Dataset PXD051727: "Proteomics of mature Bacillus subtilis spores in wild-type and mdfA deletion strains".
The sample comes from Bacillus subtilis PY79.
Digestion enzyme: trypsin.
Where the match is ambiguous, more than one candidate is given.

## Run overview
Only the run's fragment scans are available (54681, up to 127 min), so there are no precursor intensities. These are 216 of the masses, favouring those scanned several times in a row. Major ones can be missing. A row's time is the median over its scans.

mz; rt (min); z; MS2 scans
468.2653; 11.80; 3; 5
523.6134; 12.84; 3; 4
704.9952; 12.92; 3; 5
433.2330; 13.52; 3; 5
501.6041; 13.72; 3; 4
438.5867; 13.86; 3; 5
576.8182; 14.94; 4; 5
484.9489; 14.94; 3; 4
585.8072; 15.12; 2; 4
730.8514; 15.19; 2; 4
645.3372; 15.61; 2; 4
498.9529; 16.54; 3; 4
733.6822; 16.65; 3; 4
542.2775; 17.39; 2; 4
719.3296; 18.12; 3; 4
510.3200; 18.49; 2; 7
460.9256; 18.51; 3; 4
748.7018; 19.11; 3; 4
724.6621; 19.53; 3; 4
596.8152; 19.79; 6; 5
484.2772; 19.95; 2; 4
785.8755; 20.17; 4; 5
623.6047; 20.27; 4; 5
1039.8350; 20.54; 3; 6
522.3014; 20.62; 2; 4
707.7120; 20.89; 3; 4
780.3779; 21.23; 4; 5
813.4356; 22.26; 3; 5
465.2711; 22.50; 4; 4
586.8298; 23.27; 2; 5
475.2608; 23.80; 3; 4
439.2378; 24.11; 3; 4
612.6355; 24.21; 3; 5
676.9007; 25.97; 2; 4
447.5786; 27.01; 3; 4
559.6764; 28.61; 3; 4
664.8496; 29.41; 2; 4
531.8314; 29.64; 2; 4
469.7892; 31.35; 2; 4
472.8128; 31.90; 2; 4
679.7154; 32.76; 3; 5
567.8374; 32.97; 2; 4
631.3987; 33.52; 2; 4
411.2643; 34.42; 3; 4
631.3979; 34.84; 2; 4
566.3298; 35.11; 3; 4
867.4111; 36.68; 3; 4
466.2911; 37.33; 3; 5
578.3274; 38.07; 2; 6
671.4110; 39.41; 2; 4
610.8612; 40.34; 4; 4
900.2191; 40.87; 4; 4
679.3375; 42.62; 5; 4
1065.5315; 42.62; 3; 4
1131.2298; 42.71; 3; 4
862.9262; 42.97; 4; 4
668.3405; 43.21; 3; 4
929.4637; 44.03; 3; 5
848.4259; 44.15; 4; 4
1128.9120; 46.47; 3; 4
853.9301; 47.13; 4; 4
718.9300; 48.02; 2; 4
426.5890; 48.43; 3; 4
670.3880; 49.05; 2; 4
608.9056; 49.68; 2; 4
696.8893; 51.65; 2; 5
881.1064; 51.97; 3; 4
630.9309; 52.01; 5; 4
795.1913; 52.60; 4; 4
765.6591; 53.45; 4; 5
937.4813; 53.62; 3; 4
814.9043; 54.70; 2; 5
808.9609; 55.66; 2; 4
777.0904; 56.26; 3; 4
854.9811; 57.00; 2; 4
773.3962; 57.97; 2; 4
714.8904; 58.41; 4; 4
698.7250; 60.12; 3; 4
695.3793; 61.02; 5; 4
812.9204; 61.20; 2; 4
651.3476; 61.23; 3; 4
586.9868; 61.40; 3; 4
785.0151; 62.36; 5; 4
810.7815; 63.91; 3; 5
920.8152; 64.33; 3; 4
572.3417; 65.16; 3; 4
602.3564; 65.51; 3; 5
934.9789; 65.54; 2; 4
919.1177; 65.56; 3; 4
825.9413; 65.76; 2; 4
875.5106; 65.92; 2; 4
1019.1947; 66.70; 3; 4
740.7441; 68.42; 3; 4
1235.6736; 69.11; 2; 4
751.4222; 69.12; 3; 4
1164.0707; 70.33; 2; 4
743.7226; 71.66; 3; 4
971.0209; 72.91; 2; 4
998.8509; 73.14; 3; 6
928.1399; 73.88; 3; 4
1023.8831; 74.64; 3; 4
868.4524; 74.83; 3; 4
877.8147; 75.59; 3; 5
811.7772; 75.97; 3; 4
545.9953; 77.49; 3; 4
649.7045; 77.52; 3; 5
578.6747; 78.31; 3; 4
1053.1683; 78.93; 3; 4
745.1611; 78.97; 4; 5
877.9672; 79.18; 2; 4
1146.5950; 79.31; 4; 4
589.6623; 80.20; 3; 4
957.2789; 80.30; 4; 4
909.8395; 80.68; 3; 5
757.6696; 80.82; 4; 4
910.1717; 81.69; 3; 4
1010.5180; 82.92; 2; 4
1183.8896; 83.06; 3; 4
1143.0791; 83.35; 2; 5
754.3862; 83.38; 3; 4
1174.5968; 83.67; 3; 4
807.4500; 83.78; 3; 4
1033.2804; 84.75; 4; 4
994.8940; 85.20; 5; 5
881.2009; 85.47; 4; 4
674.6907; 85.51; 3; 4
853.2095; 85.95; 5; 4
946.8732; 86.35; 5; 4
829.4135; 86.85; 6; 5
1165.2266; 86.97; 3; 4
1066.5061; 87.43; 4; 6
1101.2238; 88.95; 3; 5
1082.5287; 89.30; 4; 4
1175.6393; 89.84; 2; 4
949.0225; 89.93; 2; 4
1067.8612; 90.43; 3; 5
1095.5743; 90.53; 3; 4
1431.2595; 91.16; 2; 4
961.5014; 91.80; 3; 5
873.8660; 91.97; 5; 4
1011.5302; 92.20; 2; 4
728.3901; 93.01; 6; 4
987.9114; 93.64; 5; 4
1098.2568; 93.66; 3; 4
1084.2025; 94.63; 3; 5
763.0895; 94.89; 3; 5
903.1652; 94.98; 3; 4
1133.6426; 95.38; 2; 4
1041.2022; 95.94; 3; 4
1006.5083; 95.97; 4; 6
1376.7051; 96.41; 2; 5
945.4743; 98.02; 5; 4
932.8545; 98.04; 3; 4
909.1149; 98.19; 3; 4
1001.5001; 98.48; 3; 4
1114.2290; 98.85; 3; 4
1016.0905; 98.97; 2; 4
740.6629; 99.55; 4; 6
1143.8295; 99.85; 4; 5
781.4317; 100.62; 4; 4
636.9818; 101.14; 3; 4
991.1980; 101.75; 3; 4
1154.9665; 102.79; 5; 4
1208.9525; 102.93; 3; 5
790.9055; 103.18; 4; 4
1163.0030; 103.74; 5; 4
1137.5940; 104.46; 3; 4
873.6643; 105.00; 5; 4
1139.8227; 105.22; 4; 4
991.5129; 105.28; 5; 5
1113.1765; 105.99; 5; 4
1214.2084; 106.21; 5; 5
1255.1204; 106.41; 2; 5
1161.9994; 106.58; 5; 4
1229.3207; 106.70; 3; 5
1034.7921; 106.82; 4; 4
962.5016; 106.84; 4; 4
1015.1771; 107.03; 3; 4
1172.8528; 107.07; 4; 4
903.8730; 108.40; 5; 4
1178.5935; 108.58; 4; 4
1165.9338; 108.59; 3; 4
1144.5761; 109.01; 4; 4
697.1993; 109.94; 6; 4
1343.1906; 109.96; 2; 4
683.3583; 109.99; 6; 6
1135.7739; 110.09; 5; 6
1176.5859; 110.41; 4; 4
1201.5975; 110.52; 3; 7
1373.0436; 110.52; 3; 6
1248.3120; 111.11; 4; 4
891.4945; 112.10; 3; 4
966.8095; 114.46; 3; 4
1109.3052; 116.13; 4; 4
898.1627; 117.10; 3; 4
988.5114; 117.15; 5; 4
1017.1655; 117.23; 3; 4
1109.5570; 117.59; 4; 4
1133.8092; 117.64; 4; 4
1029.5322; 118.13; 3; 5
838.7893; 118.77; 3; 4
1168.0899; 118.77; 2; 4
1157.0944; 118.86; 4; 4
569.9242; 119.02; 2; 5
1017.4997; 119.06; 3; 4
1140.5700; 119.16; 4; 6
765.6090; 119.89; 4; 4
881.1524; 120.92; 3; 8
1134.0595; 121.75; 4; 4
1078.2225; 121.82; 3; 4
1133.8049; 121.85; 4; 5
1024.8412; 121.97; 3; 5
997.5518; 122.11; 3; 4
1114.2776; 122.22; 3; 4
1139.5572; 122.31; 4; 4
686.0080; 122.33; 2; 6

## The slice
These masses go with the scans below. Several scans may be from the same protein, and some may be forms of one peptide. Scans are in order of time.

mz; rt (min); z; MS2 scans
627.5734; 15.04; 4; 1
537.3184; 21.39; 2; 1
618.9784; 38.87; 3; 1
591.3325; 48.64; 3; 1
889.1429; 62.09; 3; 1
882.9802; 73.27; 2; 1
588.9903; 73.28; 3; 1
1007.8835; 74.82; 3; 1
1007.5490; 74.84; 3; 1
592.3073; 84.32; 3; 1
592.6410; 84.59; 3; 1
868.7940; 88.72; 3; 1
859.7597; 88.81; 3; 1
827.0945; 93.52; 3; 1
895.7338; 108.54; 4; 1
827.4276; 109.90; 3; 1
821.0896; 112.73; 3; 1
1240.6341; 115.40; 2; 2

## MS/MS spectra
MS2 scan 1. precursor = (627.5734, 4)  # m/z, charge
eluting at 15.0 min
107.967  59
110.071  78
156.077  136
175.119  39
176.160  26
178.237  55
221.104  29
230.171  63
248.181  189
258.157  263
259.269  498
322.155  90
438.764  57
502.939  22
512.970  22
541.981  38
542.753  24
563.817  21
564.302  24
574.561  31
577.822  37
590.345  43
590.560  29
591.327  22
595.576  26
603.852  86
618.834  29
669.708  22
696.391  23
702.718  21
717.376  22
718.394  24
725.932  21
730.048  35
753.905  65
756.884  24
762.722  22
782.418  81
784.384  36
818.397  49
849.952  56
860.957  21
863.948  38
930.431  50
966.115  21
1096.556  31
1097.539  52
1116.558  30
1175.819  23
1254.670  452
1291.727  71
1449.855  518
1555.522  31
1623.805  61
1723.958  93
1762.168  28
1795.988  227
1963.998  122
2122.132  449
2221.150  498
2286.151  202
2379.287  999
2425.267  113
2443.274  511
Fragment annotation: y1 +R = 175.119; y2 +M[Oxidation] = 322.155; b4^2 = 438.764; b7 +K[TMT6plex]TD = 1449.855; b8^3 +S = 512.970; b9^3 +S = 541.981; y2-CH4SO = 258.157; b14-CH4SO = 2122.132; cleaved tag = 230.171
Interpretation: [TMT6plex]-SK[TMT6plex]SDK[TMT6plex]TDSSTAM[Oxidation]QDM[Oxidation]R
P(correct): 0.50
From: Uncharacterized protein YtxH (ytxH, P40780), if the peptide is right

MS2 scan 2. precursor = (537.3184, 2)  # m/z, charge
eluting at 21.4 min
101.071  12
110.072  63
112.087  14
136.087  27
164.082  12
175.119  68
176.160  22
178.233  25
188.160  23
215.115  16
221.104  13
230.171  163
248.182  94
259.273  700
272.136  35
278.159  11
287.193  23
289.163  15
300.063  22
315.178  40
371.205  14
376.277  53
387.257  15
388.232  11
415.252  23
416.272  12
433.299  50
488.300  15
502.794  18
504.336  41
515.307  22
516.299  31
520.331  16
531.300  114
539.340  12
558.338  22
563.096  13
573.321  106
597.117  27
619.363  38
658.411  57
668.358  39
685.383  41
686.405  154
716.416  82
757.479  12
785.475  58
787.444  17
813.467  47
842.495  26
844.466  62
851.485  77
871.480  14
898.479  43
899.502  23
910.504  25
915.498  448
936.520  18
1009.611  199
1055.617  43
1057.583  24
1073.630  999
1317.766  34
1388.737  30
Fragment annotation: y1 +R = 175.119; y3 +GG = 289.163; y4 +V = 388.232; y6 +GL = 558.338; y8 +QT = 787.444; b1 +[TMT6plex]-G = 287.193; b2 +Q = 415.252; b3 +T = 516.299; b4 +G = 573.321; b5 +L = 686.405; b6 +V = 785.475; b7 +G = 842.495; y2-NH3 = 215.115; y3-NH3 = 272.136; y4-NH3 = 371.205; a2 = 387.257; a3 = 488.300; a5 = 658.411; a6 = 757.479; precursor = 1073.630; imm. Q = 101.071; imm. R-NH3 = 112.087; cleaved tag = 230.171
Interpretation: [TMT6plex]-GQTGLVGGR
P(correct): 0.90
From: Corrinoid adenosyltransferase (yvqK, O34899)

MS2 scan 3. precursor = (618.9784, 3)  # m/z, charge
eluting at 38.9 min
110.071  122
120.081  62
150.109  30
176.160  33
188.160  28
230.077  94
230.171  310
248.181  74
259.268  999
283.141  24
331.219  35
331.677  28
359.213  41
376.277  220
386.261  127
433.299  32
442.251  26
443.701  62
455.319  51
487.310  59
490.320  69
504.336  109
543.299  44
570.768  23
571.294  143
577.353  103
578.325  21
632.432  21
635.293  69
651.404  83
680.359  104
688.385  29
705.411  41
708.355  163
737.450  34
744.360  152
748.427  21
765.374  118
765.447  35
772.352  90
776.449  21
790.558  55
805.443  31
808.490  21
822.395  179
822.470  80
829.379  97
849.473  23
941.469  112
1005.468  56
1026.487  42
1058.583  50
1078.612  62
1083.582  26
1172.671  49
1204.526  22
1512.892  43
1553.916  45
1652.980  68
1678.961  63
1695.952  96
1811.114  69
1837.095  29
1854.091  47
Fragment annotation: y1 +K[TMT6plex] = 376.277; y2 +Q = 504.336; y3 +F = 651.404; y4 +N = 765.447; y5 +G = 822.470; y8 +GGF = 1083.582; b1 +[TMT6plex]-E = 359.213; b3 +M[Oxidation]E = 635.293; b4 +H = 772.352; b5 +G = 829.379; b6^2 +G = 443.701; b9 +FGN = 1204.526; y2-NH3 = 487.310; y4-NH3 = 748.427; y5-NH3 = 805.443; b2-CH4SO = 442.251; b3-CH4SO = 571.294; b4-CH4SO = 708.355; b5-CH4SO = 765.374; b6-CH4SO = 822.395; b8-CH4SO = 1026.487; a1 = 331.219; a4 = 744.360; imm. H = 110.071; imm. F = 120.081; cleaved tag = 230.171
Interpretation: [TMT6plex]-EM[Oxidation]EHGGFGNFQK[TMT6plex]
P(correct): 0.99
From: Probable NADH-dependent butanol dehydrogenase 2 (yugK, O05240)

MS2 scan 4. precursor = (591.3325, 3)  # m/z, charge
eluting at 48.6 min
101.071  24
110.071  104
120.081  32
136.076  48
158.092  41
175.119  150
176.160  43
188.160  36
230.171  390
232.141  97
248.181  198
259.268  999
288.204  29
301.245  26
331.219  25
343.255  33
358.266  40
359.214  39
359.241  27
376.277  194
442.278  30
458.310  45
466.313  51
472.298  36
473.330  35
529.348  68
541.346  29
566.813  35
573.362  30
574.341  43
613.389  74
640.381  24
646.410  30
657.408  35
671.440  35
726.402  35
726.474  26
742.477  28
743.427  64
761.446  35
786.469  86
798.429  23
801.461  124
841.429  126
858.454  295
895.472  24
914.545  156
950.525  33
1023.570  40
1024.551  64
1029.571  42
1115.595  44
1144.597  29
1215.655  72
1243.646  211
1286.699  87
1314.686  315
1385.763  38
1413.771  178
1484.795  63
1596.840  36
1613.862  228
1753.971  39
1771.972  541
Fragment annotation: y1 +R = 175.119; y2 +L = 288.204; y3 +A = 359.241; y4 +V = 458.310; y5 +A = 529.348; y6 +Q = 657.408; y8 +GS = 801.461; y9 +L = 914.545; y10 +D = 1029.571; y11 +D = 1144.597; b1 +[TMT6plex]-E = 359.214; b2 +L = 472.298; b4 +RD = 743.427; b5 +D = 858.454; b8 +LGS = 1115.595; b9 +Q = 1243.646; b10 +A = 1314.686; b12 +VA = 1484.795; y1-NH3 = 158.092; y6-NH3 = 640.381; b4-NH3 = 726.402; b5-NH3 = 841.429; a1 = 331.219; a9 = 1215.655; a10 = 1286.699; imm. Q = 101.071; cleaved tag = 230.171
Interpretation: [TMT6plex]-ELRDDLGSQAVALR
P(correct): 0.99
From: Uncharacterized protein YtxH (ytxH, P40780)

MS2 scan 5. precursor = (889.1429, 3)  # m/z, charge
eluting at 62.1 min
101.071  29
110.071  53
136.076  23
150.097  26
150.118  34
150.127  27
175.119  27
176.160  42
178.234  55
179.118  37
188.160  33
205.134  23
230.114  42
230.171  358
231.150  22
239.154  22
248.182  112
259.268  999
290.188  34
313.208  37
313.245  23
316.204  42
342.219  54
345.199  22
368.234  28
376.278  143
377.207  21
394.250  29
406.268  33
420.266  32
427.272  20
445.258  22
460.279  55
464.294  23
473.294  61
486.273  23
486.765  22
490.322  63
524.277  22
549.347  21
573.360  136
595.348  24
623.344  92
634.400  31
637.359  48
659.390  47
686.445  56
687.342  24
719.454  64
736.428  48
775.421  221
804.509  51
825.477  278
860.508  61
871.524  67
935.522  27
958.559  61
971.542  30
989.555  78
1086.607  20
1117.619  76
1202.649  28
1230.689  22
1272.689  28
Fragment annotation: y1 +K[TMT6plex] = 376.278; y2 +N = 490.322; y3 +M[Oxidation] = 637.359; y6 +GQI = 935.522; b2 +DK[TMT6plex] = 473.294; b5 +TSN = 775.421; b7 +IT = 989.555; b8 +Q = 1117.619; b9 +L = 1230.689; y3-CH4SO = 573.360; y4-CH4SO = 686.445; y6-CH4SO = 871.524; y7-CH4SO = 958.559; y10-CH4SO = 1272.689; b7-H2O = 971.542; b7-H2O^2 = 486.273; b7-NH3^2 = 486.765; imm. Q = 101.071; cleaved tag = 230.171
Interpretation: DK[TMT6plex]TSNITQLVADQSGQIM[Oxidation]NK[TMT6plex]
P(correct): 0.90
From: Uncharacterized protein YtxH (ytxH, P40780)

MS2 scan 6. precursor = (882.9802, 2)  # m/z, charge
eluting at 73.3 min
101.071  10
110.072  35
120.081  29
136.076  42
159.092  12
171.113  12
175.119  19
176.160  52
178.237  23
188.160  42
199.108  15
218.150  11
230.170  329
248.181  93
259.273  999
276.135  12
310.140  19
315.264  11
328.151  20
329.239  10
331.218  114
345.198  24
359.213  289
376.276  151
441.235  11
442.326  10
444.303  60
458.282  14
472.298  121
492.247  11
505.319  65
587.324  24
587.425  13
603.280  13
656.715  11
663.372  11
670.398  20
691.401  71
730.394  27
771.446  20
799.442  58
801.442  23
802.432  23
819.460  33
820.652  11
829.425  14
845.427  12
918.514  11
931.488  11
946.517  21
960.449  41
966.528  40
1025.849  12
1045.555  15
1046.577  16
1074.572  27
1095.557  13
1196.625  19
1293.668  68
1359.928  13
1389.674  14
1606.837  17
Fragment annotation: y1 +K[TMT6plex] = 376.276; y2 +E = 505.319; y3 +W = 691.401; y4 +Q = 819.460; y5 +F = 966.528; y6 +E = 1095.557; y7 +T = 1196.625; y8 +P = 1293.668; b1 +[TMT6plex]-E = 359.213; b2 +L = 472.298; b4 +PT = 670.398; b5 +E = 799.442; b6 +F = 946.517; b7 +Q = 1074.572; b9 +WE = 1389.674; y4-H2O = 801.442; y4-NH3 = 802.432; a1 = 331.218; a2 = 444.303; a5 = 771.446; a6 = 918.514; a7 = 1046.577; PTE-H2O internal = 310.140; PTE internal = 328.151; LPTE internal = 441.235; PTEFQ internal = 603.280; imm. Q = 101.071; imm. F = 120.081; imm. W = 159.092; cleaved tag = 230.170
Interpretation: [TMT6plex]-ELPTEFQWEK[TMT6plex]
P(correct): 0.99
From: Uncharacterized protein YfmG (yfmG, O34722)

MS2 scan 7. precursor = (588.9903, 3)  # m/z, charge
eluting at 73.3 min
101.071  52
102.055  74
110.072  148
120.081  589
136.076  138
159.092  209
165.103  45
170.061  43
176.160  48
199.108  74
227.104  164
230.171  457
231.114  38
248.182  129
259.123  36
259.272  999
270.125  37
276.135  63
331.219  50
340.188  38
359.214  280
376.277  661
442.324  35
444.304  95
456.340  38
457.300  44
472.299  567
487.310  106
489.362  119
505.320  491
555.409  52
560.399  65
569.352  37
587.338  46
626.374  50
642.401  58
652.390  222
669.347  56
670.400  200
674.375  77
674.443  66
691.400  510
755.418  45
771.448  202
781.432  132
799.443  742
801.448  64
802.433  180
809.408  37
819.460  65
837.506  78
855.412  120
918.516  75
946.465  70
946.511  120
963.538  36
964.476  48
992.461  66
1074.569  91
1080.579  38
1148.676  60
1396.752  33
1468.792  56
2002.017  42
The same neutral mass as scan 6, at another charge and at about the same time. The peaks in common include scan 6's b4, b5, b6, b7, y1, y2, y3 and y4.
Fragment annotation: y1 +K[TMT6plex] = 376.277; y2 +E = 505.320; y3 +W = 691.400; y4 +Q = 819.460; b1 +[TMT6plex]-E = 359.214; b2 +L = 472.299; b3 +P = 569.352; b4 +T = 670.400; b5 +E = 799.443; b6 +F = 946.511; b7 +Q = 1074.569; y2-H2O = 487.310; y3-NH3 = 674.375; y4-H2O = 801.448; y4-NH3 = 802.433; b4-H2O = 652.390; b5-H2O = 781.432; a1 = 331.219; a2 = 444.304; a4 = 642.401; a5 = 771.448; a6 = 918.516; PT internal = 199.108; FQ internal = 276.135; imm. Q = 101.071; imm. E = 102.055; imm. F = 120.081; imm. W = 159.092; cleaved tag = 230.171
Interpretation: [TMT6plex]-ELPTEFQWEK[TMT6plex]
P(correct): 0.99
From: Uncharacterized protein YfmG (yfmG, O34722)

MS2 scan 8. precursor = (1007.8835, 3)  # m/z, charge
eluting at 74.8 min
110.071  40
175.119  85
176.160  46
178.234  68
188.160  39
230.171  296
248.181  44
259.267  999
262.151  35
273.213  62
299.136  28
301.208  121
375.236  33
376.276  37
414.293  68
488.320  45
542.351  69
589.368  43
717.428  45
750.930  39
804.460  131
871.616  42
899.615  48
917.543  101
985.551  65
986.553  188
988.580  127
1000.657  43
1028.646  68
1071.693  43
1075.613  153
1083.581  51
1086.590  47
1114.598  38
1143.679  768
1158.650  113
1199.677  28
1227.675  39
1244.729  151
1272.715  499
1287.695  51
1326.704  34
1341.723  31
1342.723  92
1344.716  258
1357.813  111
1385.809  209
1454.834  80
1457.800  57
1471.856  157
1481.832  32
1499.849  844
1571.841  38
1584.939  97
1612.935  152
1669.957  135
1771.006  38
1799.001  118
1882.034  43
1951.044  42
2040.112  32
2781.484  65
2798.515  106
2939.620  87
Fragment annotation: y1 +R = 175.119; y2 +S = 262.151; y3 +L = 375.236; y4 +I = 488.320; y5 +T = 589.368; y6 +Q = 717.428; y7 +S = 804.460; y8 +L = 917.543; y9 +A = 988.580; y10 +S = 1075.613; b1 +[TMT6plex]-A = 301.208; b2 +L = 414.293; b3 +Q = 542.351; b4 +K[TMT6plex] = 899.615; b5 +E = 1028.646; b6 +D = 1143.679; b7 +E = 1272.715; b8 +L = 1385.809; b9 +N = 1499.849; b10 +I = 1612.935; b11 +G = 1669.957; b12 +E = 1799.001; y11-CH4SO = 1158.650; y12-CH4SO = 1287.695; y13-CH4SO = 1344.716; y14-CH4SO = 1457.800; y15-CH4SO = 1571.841; b9-H2O = 1481.832; b13-CH4SO = 1882.034; b15-CH4SO = 2040.112; a1 = 273.213; a4 = 871.616; a5 = 1000.657; a7 = 1244.729; a8 = 1357.813; a9 = 1471.856; a10 = 1584.939; a12 = 1771.006; cleaved tag = 230.171
Interpretation: [TMT6plex]-ALQK[TMT6plex]EDELNIGEM[Oxidation]SALSQTILSR isolated at M+1
P(correct): 0.99
From: 5-oxoprolinase subunit C (pxpC, Q7WY77)

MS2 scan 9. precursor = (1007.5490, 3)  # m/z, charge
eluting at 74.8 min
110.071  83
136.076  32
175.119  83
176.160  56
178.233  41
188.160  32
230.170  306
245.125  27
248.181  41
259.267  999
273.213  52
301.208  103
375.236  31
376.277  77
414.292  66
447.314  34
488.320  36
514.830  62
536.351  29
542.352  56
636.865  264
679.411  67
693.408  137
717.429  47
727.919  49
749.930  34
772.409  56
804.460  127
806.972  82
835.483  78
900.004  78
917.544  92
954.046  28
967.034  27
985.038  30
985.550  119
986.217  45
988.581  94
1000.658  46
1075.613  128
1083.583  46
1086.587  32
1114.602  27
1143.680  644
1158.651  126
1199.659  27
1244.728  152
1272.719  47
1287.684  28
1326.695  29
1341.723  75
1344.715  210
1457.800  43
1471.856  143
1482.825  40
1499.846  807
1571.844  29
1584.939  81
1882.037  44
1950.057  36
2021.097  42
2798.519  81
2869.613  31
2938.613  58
Fragment annotation: y1 +R = 175.119; y3 +LS = 375.236; y4 +I = 488.320; y6 +QT = 717.429; y7 +S = 804.460; y8 +L = 917.544; y9 +A = 988.581; y10 +S = 1075.613; b1 +[TMT6plex]-A = 301.208; b2 +L = 414.292; b3 +Q = 542.352; b5^2 +K[TMT6plex]E = 514.830; b6 +D = 1143.680; b7 +E = 1272.719; b7^2 = 636.865; b8^2 +L = 693.408; b9 +N = 1499.846; b10^2 +I = 806.972; b11^2 +G = 835.483; b12^2 +E = 900.004; y2-NH3 = 245.125; y11-CH4SO = 1158.651; y13-CH4SO = 1344.715; y14-CH4SO = 1457.800; y15-CH4SO = 1571.844; b9-NH3 = 1482.825; b13-CH4SO = 1882.037; a1 = 273.213; a7 = 1244.728; a9 = 1471.856; precursor-CH4SO^3 = 986.217; cleaved tag = 230.170
Interpretation: [TMT6plex]-ALQK[TMT6plex]EDELNIGEM[Oxidation]SALSQTILSR
P(correct): 0.99
From: 5-oxoprolinase subunit C (pxpC, Q7WY77)

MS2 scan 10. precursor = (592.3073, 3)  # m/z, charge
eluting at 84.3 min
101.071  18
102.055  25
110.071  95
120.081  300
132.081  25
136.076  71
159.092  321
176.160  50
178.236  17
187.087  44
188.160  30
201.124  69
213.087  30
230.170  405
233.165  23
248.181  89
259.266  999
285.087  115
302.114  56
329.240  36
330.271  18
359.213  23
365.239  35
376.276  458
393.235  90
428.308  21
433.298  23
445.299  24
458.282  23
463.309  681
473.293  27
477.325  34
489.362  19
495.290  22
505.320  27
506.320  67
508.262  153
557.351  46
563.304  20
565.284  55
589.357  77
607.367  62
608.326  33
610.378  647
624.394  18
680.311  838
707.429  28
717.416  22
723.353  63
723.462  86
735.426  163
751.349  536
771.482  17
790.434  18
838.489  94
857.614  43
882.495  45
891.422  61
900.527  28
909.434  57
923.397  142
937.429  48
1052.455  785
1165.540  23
Fragment annotation: y1 +K[TMT6plex] = 376.276; y2 +S = 463.309; y3 +F = 610.378; y4 +I = 723.462; y5 +D = 838.489; b1 +[TMT6plex]-Y = 393.235; b2 +D = 508.262; b3 +G = 565.284; b4 +D = 680.311; b5 +A = 751.349; b6 +W = 937.429; b7 +D = 1052.455; b8 +I = 1165.540; y2-H2O = 445.299; a1 = 365.239; a5 = 723.353; a6 = 909.434; WD internal = 302.114; imm. F = 120.081; imm. Y = 136.076; imm. W = 159.092; cleaved tag = 230.170
Interpretation: [TMT6plex]-YDGDAWDIFSK[TMT6plex]
P(correct): 0.99
From: Probable NADH-dependent butanol dehydrogenase 2 (yugK, O05240)

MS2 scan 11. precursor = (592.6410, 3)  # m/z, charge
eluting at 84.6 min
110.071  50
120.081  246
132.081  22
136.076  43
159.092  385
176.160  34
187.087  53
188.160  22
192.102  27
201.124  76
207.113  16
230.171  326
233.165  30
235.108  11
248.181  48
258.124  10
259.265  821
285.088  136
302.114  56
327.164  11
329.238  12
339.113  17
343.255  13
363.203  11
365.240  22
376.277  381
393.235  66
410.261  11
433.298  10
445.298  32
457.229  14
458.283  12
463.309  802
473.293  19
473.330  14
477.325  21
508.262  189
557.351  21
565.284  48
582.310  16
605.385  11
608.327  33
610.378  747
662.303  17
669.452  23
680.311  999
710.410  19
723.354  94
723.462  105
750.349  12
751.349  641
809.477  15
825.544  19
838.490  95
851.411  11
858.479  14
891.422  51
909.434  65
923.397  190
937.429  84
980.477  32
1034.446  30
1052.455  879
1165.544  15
Fragment annotation: y1 +K[TMT6plex] = 376.277; y2 +S = 463.309; y3 +F = 610.378; y4 +I = 723.462; y5 +D = 838.490; b1 +[TMT6plex]-Y = 393.235; b2 +D = 508.262; b3 +G = 565.284; b4 +D = 680.311; b5 +A = 751.349; b6 +W = 937.429; b7 +D = 1052.455; b8 +I = 1165.544; y2-H2O = 445.298; b4-H2O = 662.303; b7-H2O = 1034.446; a1 = 365.240; a5 = 723.354; a6 = 909.434; FS-CO internal = 207.113; FS internal = 235.108; AW internal = 258.124; WD internal = 302.114; imm. F = 120.081; imm. Y = 136.076; imm. W = 159.092; cleaved tag = 230.171
Interpretation: [TMT6plex]-YDGDAWDIFSK[TMT6plex] isolated at M+1
P(correct): 0.99
From: Probable NADH-dependent butanol dehydrogenase 2 (yugK, O05240)

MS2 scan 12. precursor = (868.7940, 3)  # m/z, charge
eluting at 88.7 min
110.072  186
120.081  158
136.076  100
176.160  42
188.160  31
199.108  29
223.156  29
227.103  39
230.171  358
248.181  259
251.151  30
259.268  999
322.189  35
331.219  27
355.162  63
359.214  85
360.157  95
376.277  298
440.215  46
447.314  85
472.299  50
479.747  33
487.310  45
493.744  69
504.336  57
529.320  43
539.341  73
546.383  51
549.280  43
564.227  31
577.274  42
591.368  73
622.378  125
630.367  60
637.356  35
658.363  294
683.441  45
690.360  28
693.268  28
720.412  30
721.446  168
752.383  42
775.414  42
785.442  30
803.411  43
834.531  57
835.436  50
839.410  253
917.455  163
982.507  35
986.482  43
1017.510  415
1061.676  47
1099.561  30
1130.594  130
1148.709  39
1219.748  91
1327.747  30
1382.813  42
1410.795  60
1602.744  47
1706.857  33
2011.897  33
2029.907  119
Fragment annotation: y1 +K[TMT6plex] = 376.277; y3 +C[Carbamidomethyl]T = 637.356; y4 +D = 752.383; b1 +[TMT6plex]-E = 359.214; b5 = 839.410; b6 +F = 986.482; b6^2 = 493.744; b7 +L = 1099.561; a1 = 331.219; imm. H = 110.072; imm. F = 120.081; cleaved tag = 230.171
Interpretation: [TMT6plex]-EHDIDFLLAVGGGSVIDC[Carbamidomethyl]TK[TMT6plex]
P(correct): 0.90
From: Probable NADH-dependent butanol dehydrogenase 2 (yugK, O05240)

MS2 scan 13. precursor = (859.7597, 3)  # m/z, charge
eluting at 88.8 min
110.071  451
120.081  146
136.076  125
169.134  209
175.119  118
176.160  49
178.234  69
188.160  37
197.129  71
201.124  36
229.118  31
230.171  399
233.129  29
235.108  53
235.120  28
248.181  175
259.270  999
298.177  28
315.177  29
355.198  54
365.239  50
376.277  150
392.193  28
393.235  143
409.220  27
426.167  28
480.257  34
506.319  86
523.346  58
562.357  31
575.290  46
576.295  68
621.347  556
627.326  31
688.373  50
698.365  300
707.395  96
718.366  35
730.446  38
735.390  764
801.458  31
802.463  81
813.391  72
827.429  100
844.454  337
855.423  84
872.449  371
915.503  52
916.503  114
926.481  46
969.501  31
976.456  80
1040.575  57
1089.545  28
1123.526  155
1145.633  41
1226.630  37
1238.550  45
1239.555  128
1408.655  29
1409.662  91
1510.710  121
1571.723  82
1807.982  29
Fragment annotation: y1 +R = 175.119; y3 +YA = 409.220; y4 +A = 480.257; y5 +F = 627.326; y6 +A = 698.365; y7 +D = 813.391; y8 +Y = 976.456; y9 +F = 1123.526; y10 +D = 1238.550; y12 +GI = 1408.655; b1 +[TMT6plex]-Y = 393.235; b2 +L = 506.319; b3 +D = 621.347; b4 +N = 735.390; b5 +H = 872.449; b6 +P = 969.501; b9 +VTG = 1226.630; y3-NH3 = 392.193; b4-NH3 = 718.366; b5-NH3 = 855.423; a1 = 365.239; a4 = 707.395; a5 = 844.454; PV-CO internal = 169.134; PV internal = 197.129; VT internal = 201.124; LD internal = 229.118; AY internal = 235.108; HP internal = 235.120; PVT internal = 298.177; PVTG internal = 355.198; DFY internal = 426.167; imm. H = 110.071; imm. F = 120.081; imm. Y = 136.076; cleaved tag = 230.171
Interpretation: [TMT6plex]-YLDNHPVTGIDFYDAFAYAR
P(correct): 0.99
From: Uncharacterized protein YfmG (yfmG, O34722)

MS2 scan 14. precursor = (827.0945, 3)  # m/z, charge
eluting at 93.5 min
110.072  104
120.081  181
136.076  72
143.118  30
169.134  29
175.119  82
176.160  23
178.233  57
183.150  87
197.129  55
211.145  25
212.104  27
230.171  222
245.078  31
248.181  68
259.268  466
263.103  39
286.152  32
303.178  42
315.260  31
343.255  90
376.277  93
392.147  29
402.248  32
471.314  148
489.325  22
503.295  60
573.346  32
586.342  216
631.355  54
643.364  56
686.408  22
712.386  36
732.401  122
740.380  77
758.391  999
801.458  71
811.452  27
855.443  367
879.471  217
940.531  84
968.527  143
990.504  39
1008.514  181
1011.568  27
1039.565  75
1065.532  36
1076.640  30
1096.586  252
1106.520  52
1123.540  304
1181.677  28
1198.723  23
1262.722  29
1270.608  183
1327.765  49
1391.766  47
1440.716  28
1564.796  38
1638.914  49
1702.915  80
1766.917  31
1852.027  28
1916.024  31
Fragment annotation: y1 +R = 175.119; y2 +Q = 303.178; y3 +V = 402.248; y4 +T = 503.295; y5 +Q = 631.355; y6 +T = 732.401; y7 +F = 879.471; y8 +E = 1008.514; y9 +D = 1123.540; y10 +F = 1270.608; y12 +GL = 1440.716; b1 +[TMT6plex]-I = 343.255; b2 +Q = 471.314; b3 +N[Deamidated] = 586.342; b4 +G = 643.364; b5 +D = 758.391; b6 +P = 855.443; b7 +I = 968.527; b8 +A = 1039.565; b9 +G = 1096.586; y2-NH3 = 286.152; y8-H2O = 990.504; y9-NH3 = 1106.520; b5-H2O = 740.380; a1 = 315.260; a7 = 940.531; a8 = 1011.568; PI-CO internal = 183.150; PI internal = 211.145; DE internal = 245.078; FD internal = 263.103; FDE internal = 392.147; imm. F = 120.081; cleaved tag = 230.171
Interpretation: [TMT6plex]-IQN[Deamidated]GDPIAGLFDEFTQTVQR
P(correct): 0.99
From: Probable spore germination lipoprotein YhcN (yhcN, P54598)

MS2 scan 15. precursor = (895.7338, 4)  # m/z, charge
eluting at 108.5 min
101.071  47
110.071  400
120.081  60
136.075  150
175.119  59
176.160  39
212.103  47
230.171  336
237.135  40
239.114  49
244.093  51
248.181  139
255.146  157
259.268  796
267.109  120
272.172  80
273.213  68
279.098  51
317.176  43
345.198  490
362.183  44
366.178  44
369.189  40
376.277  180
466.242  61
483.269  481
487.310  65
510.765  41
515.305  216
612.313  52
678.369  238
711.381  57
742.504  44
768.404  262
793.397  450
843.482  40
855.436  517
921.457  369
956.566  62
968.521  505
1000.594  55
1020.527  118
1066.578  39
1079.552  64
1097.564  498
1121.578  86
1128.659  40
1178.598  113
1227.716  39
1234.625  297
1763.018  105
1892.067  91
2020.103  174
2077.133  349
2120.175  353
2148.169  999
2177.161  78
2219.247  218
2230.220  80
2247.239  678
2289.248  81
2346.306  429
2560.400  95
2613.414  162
Fragment annotation: y1 +R = 175.119; y2 +P = 272.172; y4 +PN = 483.269; y5 +E = 612.313; y6 +V = 711.381; y7 +G = 768.404; y8 +S = 855.436; y9 +L = 968.521; y10 +E = 1097.564; y11 +H = 1234.625; y19 = 2289.248; y22 +TGI = 2560.400; b1 +[TMT6plex]-N[Deamidated] = 345.198; b3 +GL = 515.305; b4 +Y = 678.369; b5 +D = 793.397; b6 +Q = 921.457; b7 +V = 1020.527; b8 +T = 1121.578; b9 +G = 1178.598; b14 = 2020.103; b15 +G = 2077.133; b16 +A = 2148.169; b17 +V = 2247.239; b18 +V = 2346.306; y2-NH3 = 255.146; y3-NH3 = 369.189; y4-NH3 = 466.242; y10-H2O = 1079.552; b17-NH3 = 2230.220; a3 = 487.310; a16 = 2120.175; a17 = 2219.247; PN internal = 212.103; VH internal = 237.135; HE-CO internal = 239.114; DQ internal = 244.093; HE internal = 267.109; YD internal = 279.098; VHE internal = 366.178; imm. Q = 101.071; imm. H = 110.071; imm. Y = 136.075; cleaved tag = 230.171
Interpretation: [TMT6plex]-N[Deamidated]GLYDQVTGILK[TMT6plex]EEGAVVHELSGVEPNPR
P(correct): 0.99
From: Probable NADH-dependent butanol dehydrogenase 2 (yugK, O05240)

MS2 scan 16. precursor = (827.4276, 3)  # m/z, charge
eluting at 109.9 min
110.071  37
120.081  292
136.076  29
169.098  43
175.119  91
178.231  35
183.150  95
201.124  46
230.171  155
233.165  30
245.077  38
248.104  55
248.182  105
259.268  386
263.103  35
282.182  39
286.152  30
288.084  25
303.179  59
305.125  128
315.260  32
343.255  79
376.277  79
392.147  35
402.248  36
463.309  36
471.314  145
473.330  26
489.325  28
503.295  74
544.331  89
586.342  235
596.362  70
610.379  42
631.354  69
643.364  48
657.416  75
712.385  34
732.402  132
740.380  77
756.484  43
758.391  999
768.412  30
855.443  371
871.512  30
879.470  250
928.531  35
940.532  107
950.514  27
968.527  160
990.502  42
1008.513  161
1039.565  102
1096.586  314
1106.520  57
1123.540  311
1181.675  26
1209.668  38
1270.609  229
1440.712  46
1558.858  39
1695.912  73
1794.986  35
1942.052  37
Fragment annotation: y1 +R = 175.119; y2 +Q = 303.179; y3 +V = 402.248; y4 +T = 503.295; y5 +Q = 631.354; y6 +T = 732.402; y7 +F = 879.470; y8 +E = 1008.513; y9 +D = 1123.540; y10 +F = 1270.609; y12 +GL = 1440.712; b1 +[TMT6plex]-I = 343.255; b2 +Q = 471.314; b3 +N[Deamidated] = 586.342; b4 +G = 643.364; b5 +D = 758.391; b6 +P = 855.443; b7 +I = 968.527; b8 +A = 1039.565; b9 +G = 1096.586; b10 +L = 1209.668; y2-NH3 = 286.152; y8-H2O = 990.502; y9-NH3 = 1106.520; b5-H2O = 740.380; b7-H2O = 950.514; a1 = 315.260; a7 = 940.532; a10 = 1181.675; TV internal = 201.124; DE internal = 245.077; FD internal = 263.103; PIA internal = 282.182; N[Deamidated]GD internal = 288.084; FDE internal = 392.147; imm. F = 120.081; cleaved tag = 230.171
Interpretation: [TMT6plex]-IQN[Deamidated]GDPIAGLFDEFTQTVQR isolated at M+1
P(correct): 0.90
From: Probable spore germination lipoprotein YhcN (yhcN, P54598)

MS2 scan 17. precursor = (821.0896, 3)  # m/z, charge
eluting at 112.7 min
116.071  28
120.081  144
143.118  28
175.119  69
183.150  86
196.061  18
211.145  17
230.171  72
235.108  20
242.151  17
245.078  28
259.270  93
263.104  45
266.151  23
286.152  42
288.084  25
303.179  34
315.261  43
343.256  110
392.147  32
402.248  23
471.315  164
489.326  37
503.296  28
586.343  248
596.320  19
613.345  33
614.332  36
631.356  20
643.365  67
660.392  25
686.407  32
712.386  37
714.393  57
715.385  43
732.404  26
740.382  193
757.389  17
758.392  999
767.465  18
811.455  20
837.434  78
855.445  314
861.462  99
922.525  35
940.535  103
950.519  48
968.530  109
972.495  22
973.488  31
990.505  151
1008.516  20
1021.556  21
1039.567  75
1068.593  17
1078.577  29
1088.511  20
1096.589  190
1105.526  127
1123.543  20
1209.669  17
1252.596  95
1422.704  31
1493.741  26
Compared with scan 14, the neutral mass is about 18.01 Da lighter. The peaks in common include that scan's y1, y2, y3, y4, y5, y6, y8 and y9. Shifted by that mass: that scan's b5 to 740.382, b6 to 837.434, b7 to 950.519, b8 to 1021.556, b9 to 1078.577.
Fragment annotation: y1 +R = 175.119; y2 +Q = 303.179; y3 +V = 402.248; y4 +T = 503.296; y5 +Q = 631.356; y6 +T = 732.404; y8 +EF = 1008.516; y9 +D = 1123.543; b1 +[TMT6plex]-I = 343.256; b2 +Q = 471.315; b5 +N[Ammonia-loss]GD = 740.382; b6 +P = 837.434; b7 +I = 950.519; b8 +A = 1021.556; b9 +G = 1078.577; y2-NH3 = 286.152; y5-H2O = 613.345; y5-NH3 = 614.332; y6-H2O = 714.393; y8-H2O = 990.505; y9-H2O = 1105.526; y10-H2O = 1252.596; y12-H2O = 1422.704; y13-H2O = 1493.741; a1 = 315.261; a5 = 712.386; a7 = 922.525; IAG internal = 242.151; FDE internal = 392.147; imm. F = 120.081; cleaved tag = 230.171
Interpretation: [TMT6plex]-IQN[Ammonia-loss]GDPIAGLFDEFTQTVQR
P(correct): 0.70
From: Probable spore germination lipoprotein YhcN (yhcN, P54598), if the peptide is right

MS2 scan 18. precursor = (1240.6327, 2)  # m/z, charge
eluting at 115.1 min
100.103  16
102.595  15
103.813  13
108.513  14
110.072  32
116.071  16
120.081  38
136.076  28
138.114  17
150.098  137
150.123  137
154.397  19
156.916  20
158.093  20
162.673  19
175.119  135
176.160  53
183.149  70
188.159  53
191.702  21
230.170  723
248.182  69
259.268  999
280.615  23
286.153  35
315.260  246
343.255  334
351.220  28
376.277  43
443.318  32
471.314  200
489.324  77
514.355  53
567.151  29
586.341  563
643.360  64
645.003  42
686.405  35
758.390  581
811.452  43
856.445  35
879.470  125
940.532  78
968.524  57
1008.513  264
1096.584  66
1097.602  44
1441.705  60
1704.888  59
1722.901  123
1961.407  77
Fragment annotation: y1 +R = 175.119; y7 = 879.470; y8 +E = 1008.513; b1 +[TMT6plex]-I = 343.255; b2 +Q = 471.314; b3 +N[Deamidated] = 586.341; b4 +G = 643.360; b5 +D = 758.390; b7 +PI = 968.524; b9 +AG = 1096.584; y1-NH3 = 158.093; y2-NH3 = 286.153; a1 = 315.260; a2 = 443.318; a7 = 940.532; imm. F = 120.081; cleaved tag = 230.170
Interpretation: [TMT6plex]-IQN[Deamidated]GDPIAGLFDEFTQTVQR isolated at M+1
P(correct): 0.90
From: Probable spore germination lipoprotein YhcN (yhcN, P54598)

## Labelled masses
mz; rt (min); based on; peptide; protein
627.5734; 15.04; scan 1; [TMT6plex]-SK[TMT6plex]SDK[TMT6plex]TDSSTAM[Oxidation]QDM[Oxidation]R (only a guess); ytxH, if the peptide is right
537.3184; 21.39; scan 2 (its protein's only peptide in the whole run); [TMT6plex]-GQTGLVGGR; yvqK (rests on one peptide)
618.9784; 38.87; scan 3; [TMT6plex]-EM[Oxidation]EHGGFGNFQK[TMT6plex]; yugK
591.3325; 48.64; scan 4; [TMT6plex]-ELRDDLGSQAVALR; ytxH
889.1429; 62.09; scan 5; DK[TMT6plex]TSNITQLVADQSGQIM[Oxidation]NK[TMT6plex]; ytxH
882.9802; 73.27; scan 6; [TMT6plex]-ELPTEFQWEK[TMT6plex]; yfmG
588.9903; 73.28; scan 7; [TMT6plex]-ELPTEFQWEK[TMT6plex]; yfmG
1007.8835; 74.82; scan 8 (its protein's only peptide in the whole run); [TMT6plex]-ALQK[TMT6plex]EDELNIGEM[Oxidation]SALSQTILSR isolated at M+1; pxpC (rests on one peptide)
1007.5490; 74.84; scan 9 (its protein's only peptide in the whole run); [TMT6plex]-ALQK[TMT6plex]EDELNIGEM[Oxidation]SALSQTILSR; pxpC (rests on one peptide)
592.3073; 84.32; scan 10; [TMT6plex]-YDGDAWDIFSK[TMT6plex]; yugK
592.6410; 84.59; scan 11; [TMT6plex]-YDGDAWDIFSK[TMT6plex] isolated at M+1; yugK
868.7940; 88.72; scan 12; [TMT6plex]-EHDIDFLLAVGGGSVIDC[Carbamidomethyl]TK[TMT6plex]; yugK
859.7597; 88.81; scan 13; [TMT6plex]-YLDNHPVTGIDFYDAFAYAR; yfmG
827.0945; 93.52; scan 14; [TMT6plex]-IQN[Deamidated]GDPIAGLFDEFTQTVQR; yhcN
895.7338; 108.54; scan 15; [TMT6plex]-N[Deamidated]GLYDQVTGILK[TMT6plex]EEGAVVHELSGVEPNPR; yugK
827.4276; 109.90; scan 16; [TMT6plex]-IQN[Deamidated]GDPIAGLFDEFTQTVQR isolated at M+1; yhcN
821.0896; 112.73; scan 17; [TMT6plex]-IQN[Ammonia-loss]GDPIAGLFDEFTQTVQR (uncertain); yhcN, if the peptide is right
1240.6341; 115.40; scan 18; [TMT6plex]-IQN[Deamidated]GDPIAGLFDEFTQTVQR isolated at M+1; yhcN

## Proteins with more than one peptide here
- Scans 3, 10, 11, 12 and 15: 4 peptides of Probable NADH-dependent butanol dehydrogenase 2 (yugK, O05240). These scans cover residues 45-73, 86-105, 113-123 and 365-376 of its 390 residues.
- Scans 4 and 5: 2 peptides of Uncharacterized protein YtxH (ytxH, P40780). These scans cover residues 36-49 and 72-91 of its 151 residues. Scan 1 may belong here too.
- Scans 6, 7 and 13: 2 peptides of Uncharacterized protein YfmG (yfmG, O34722). These scans cover residues 290-309 and 314-323 of its 487 residues.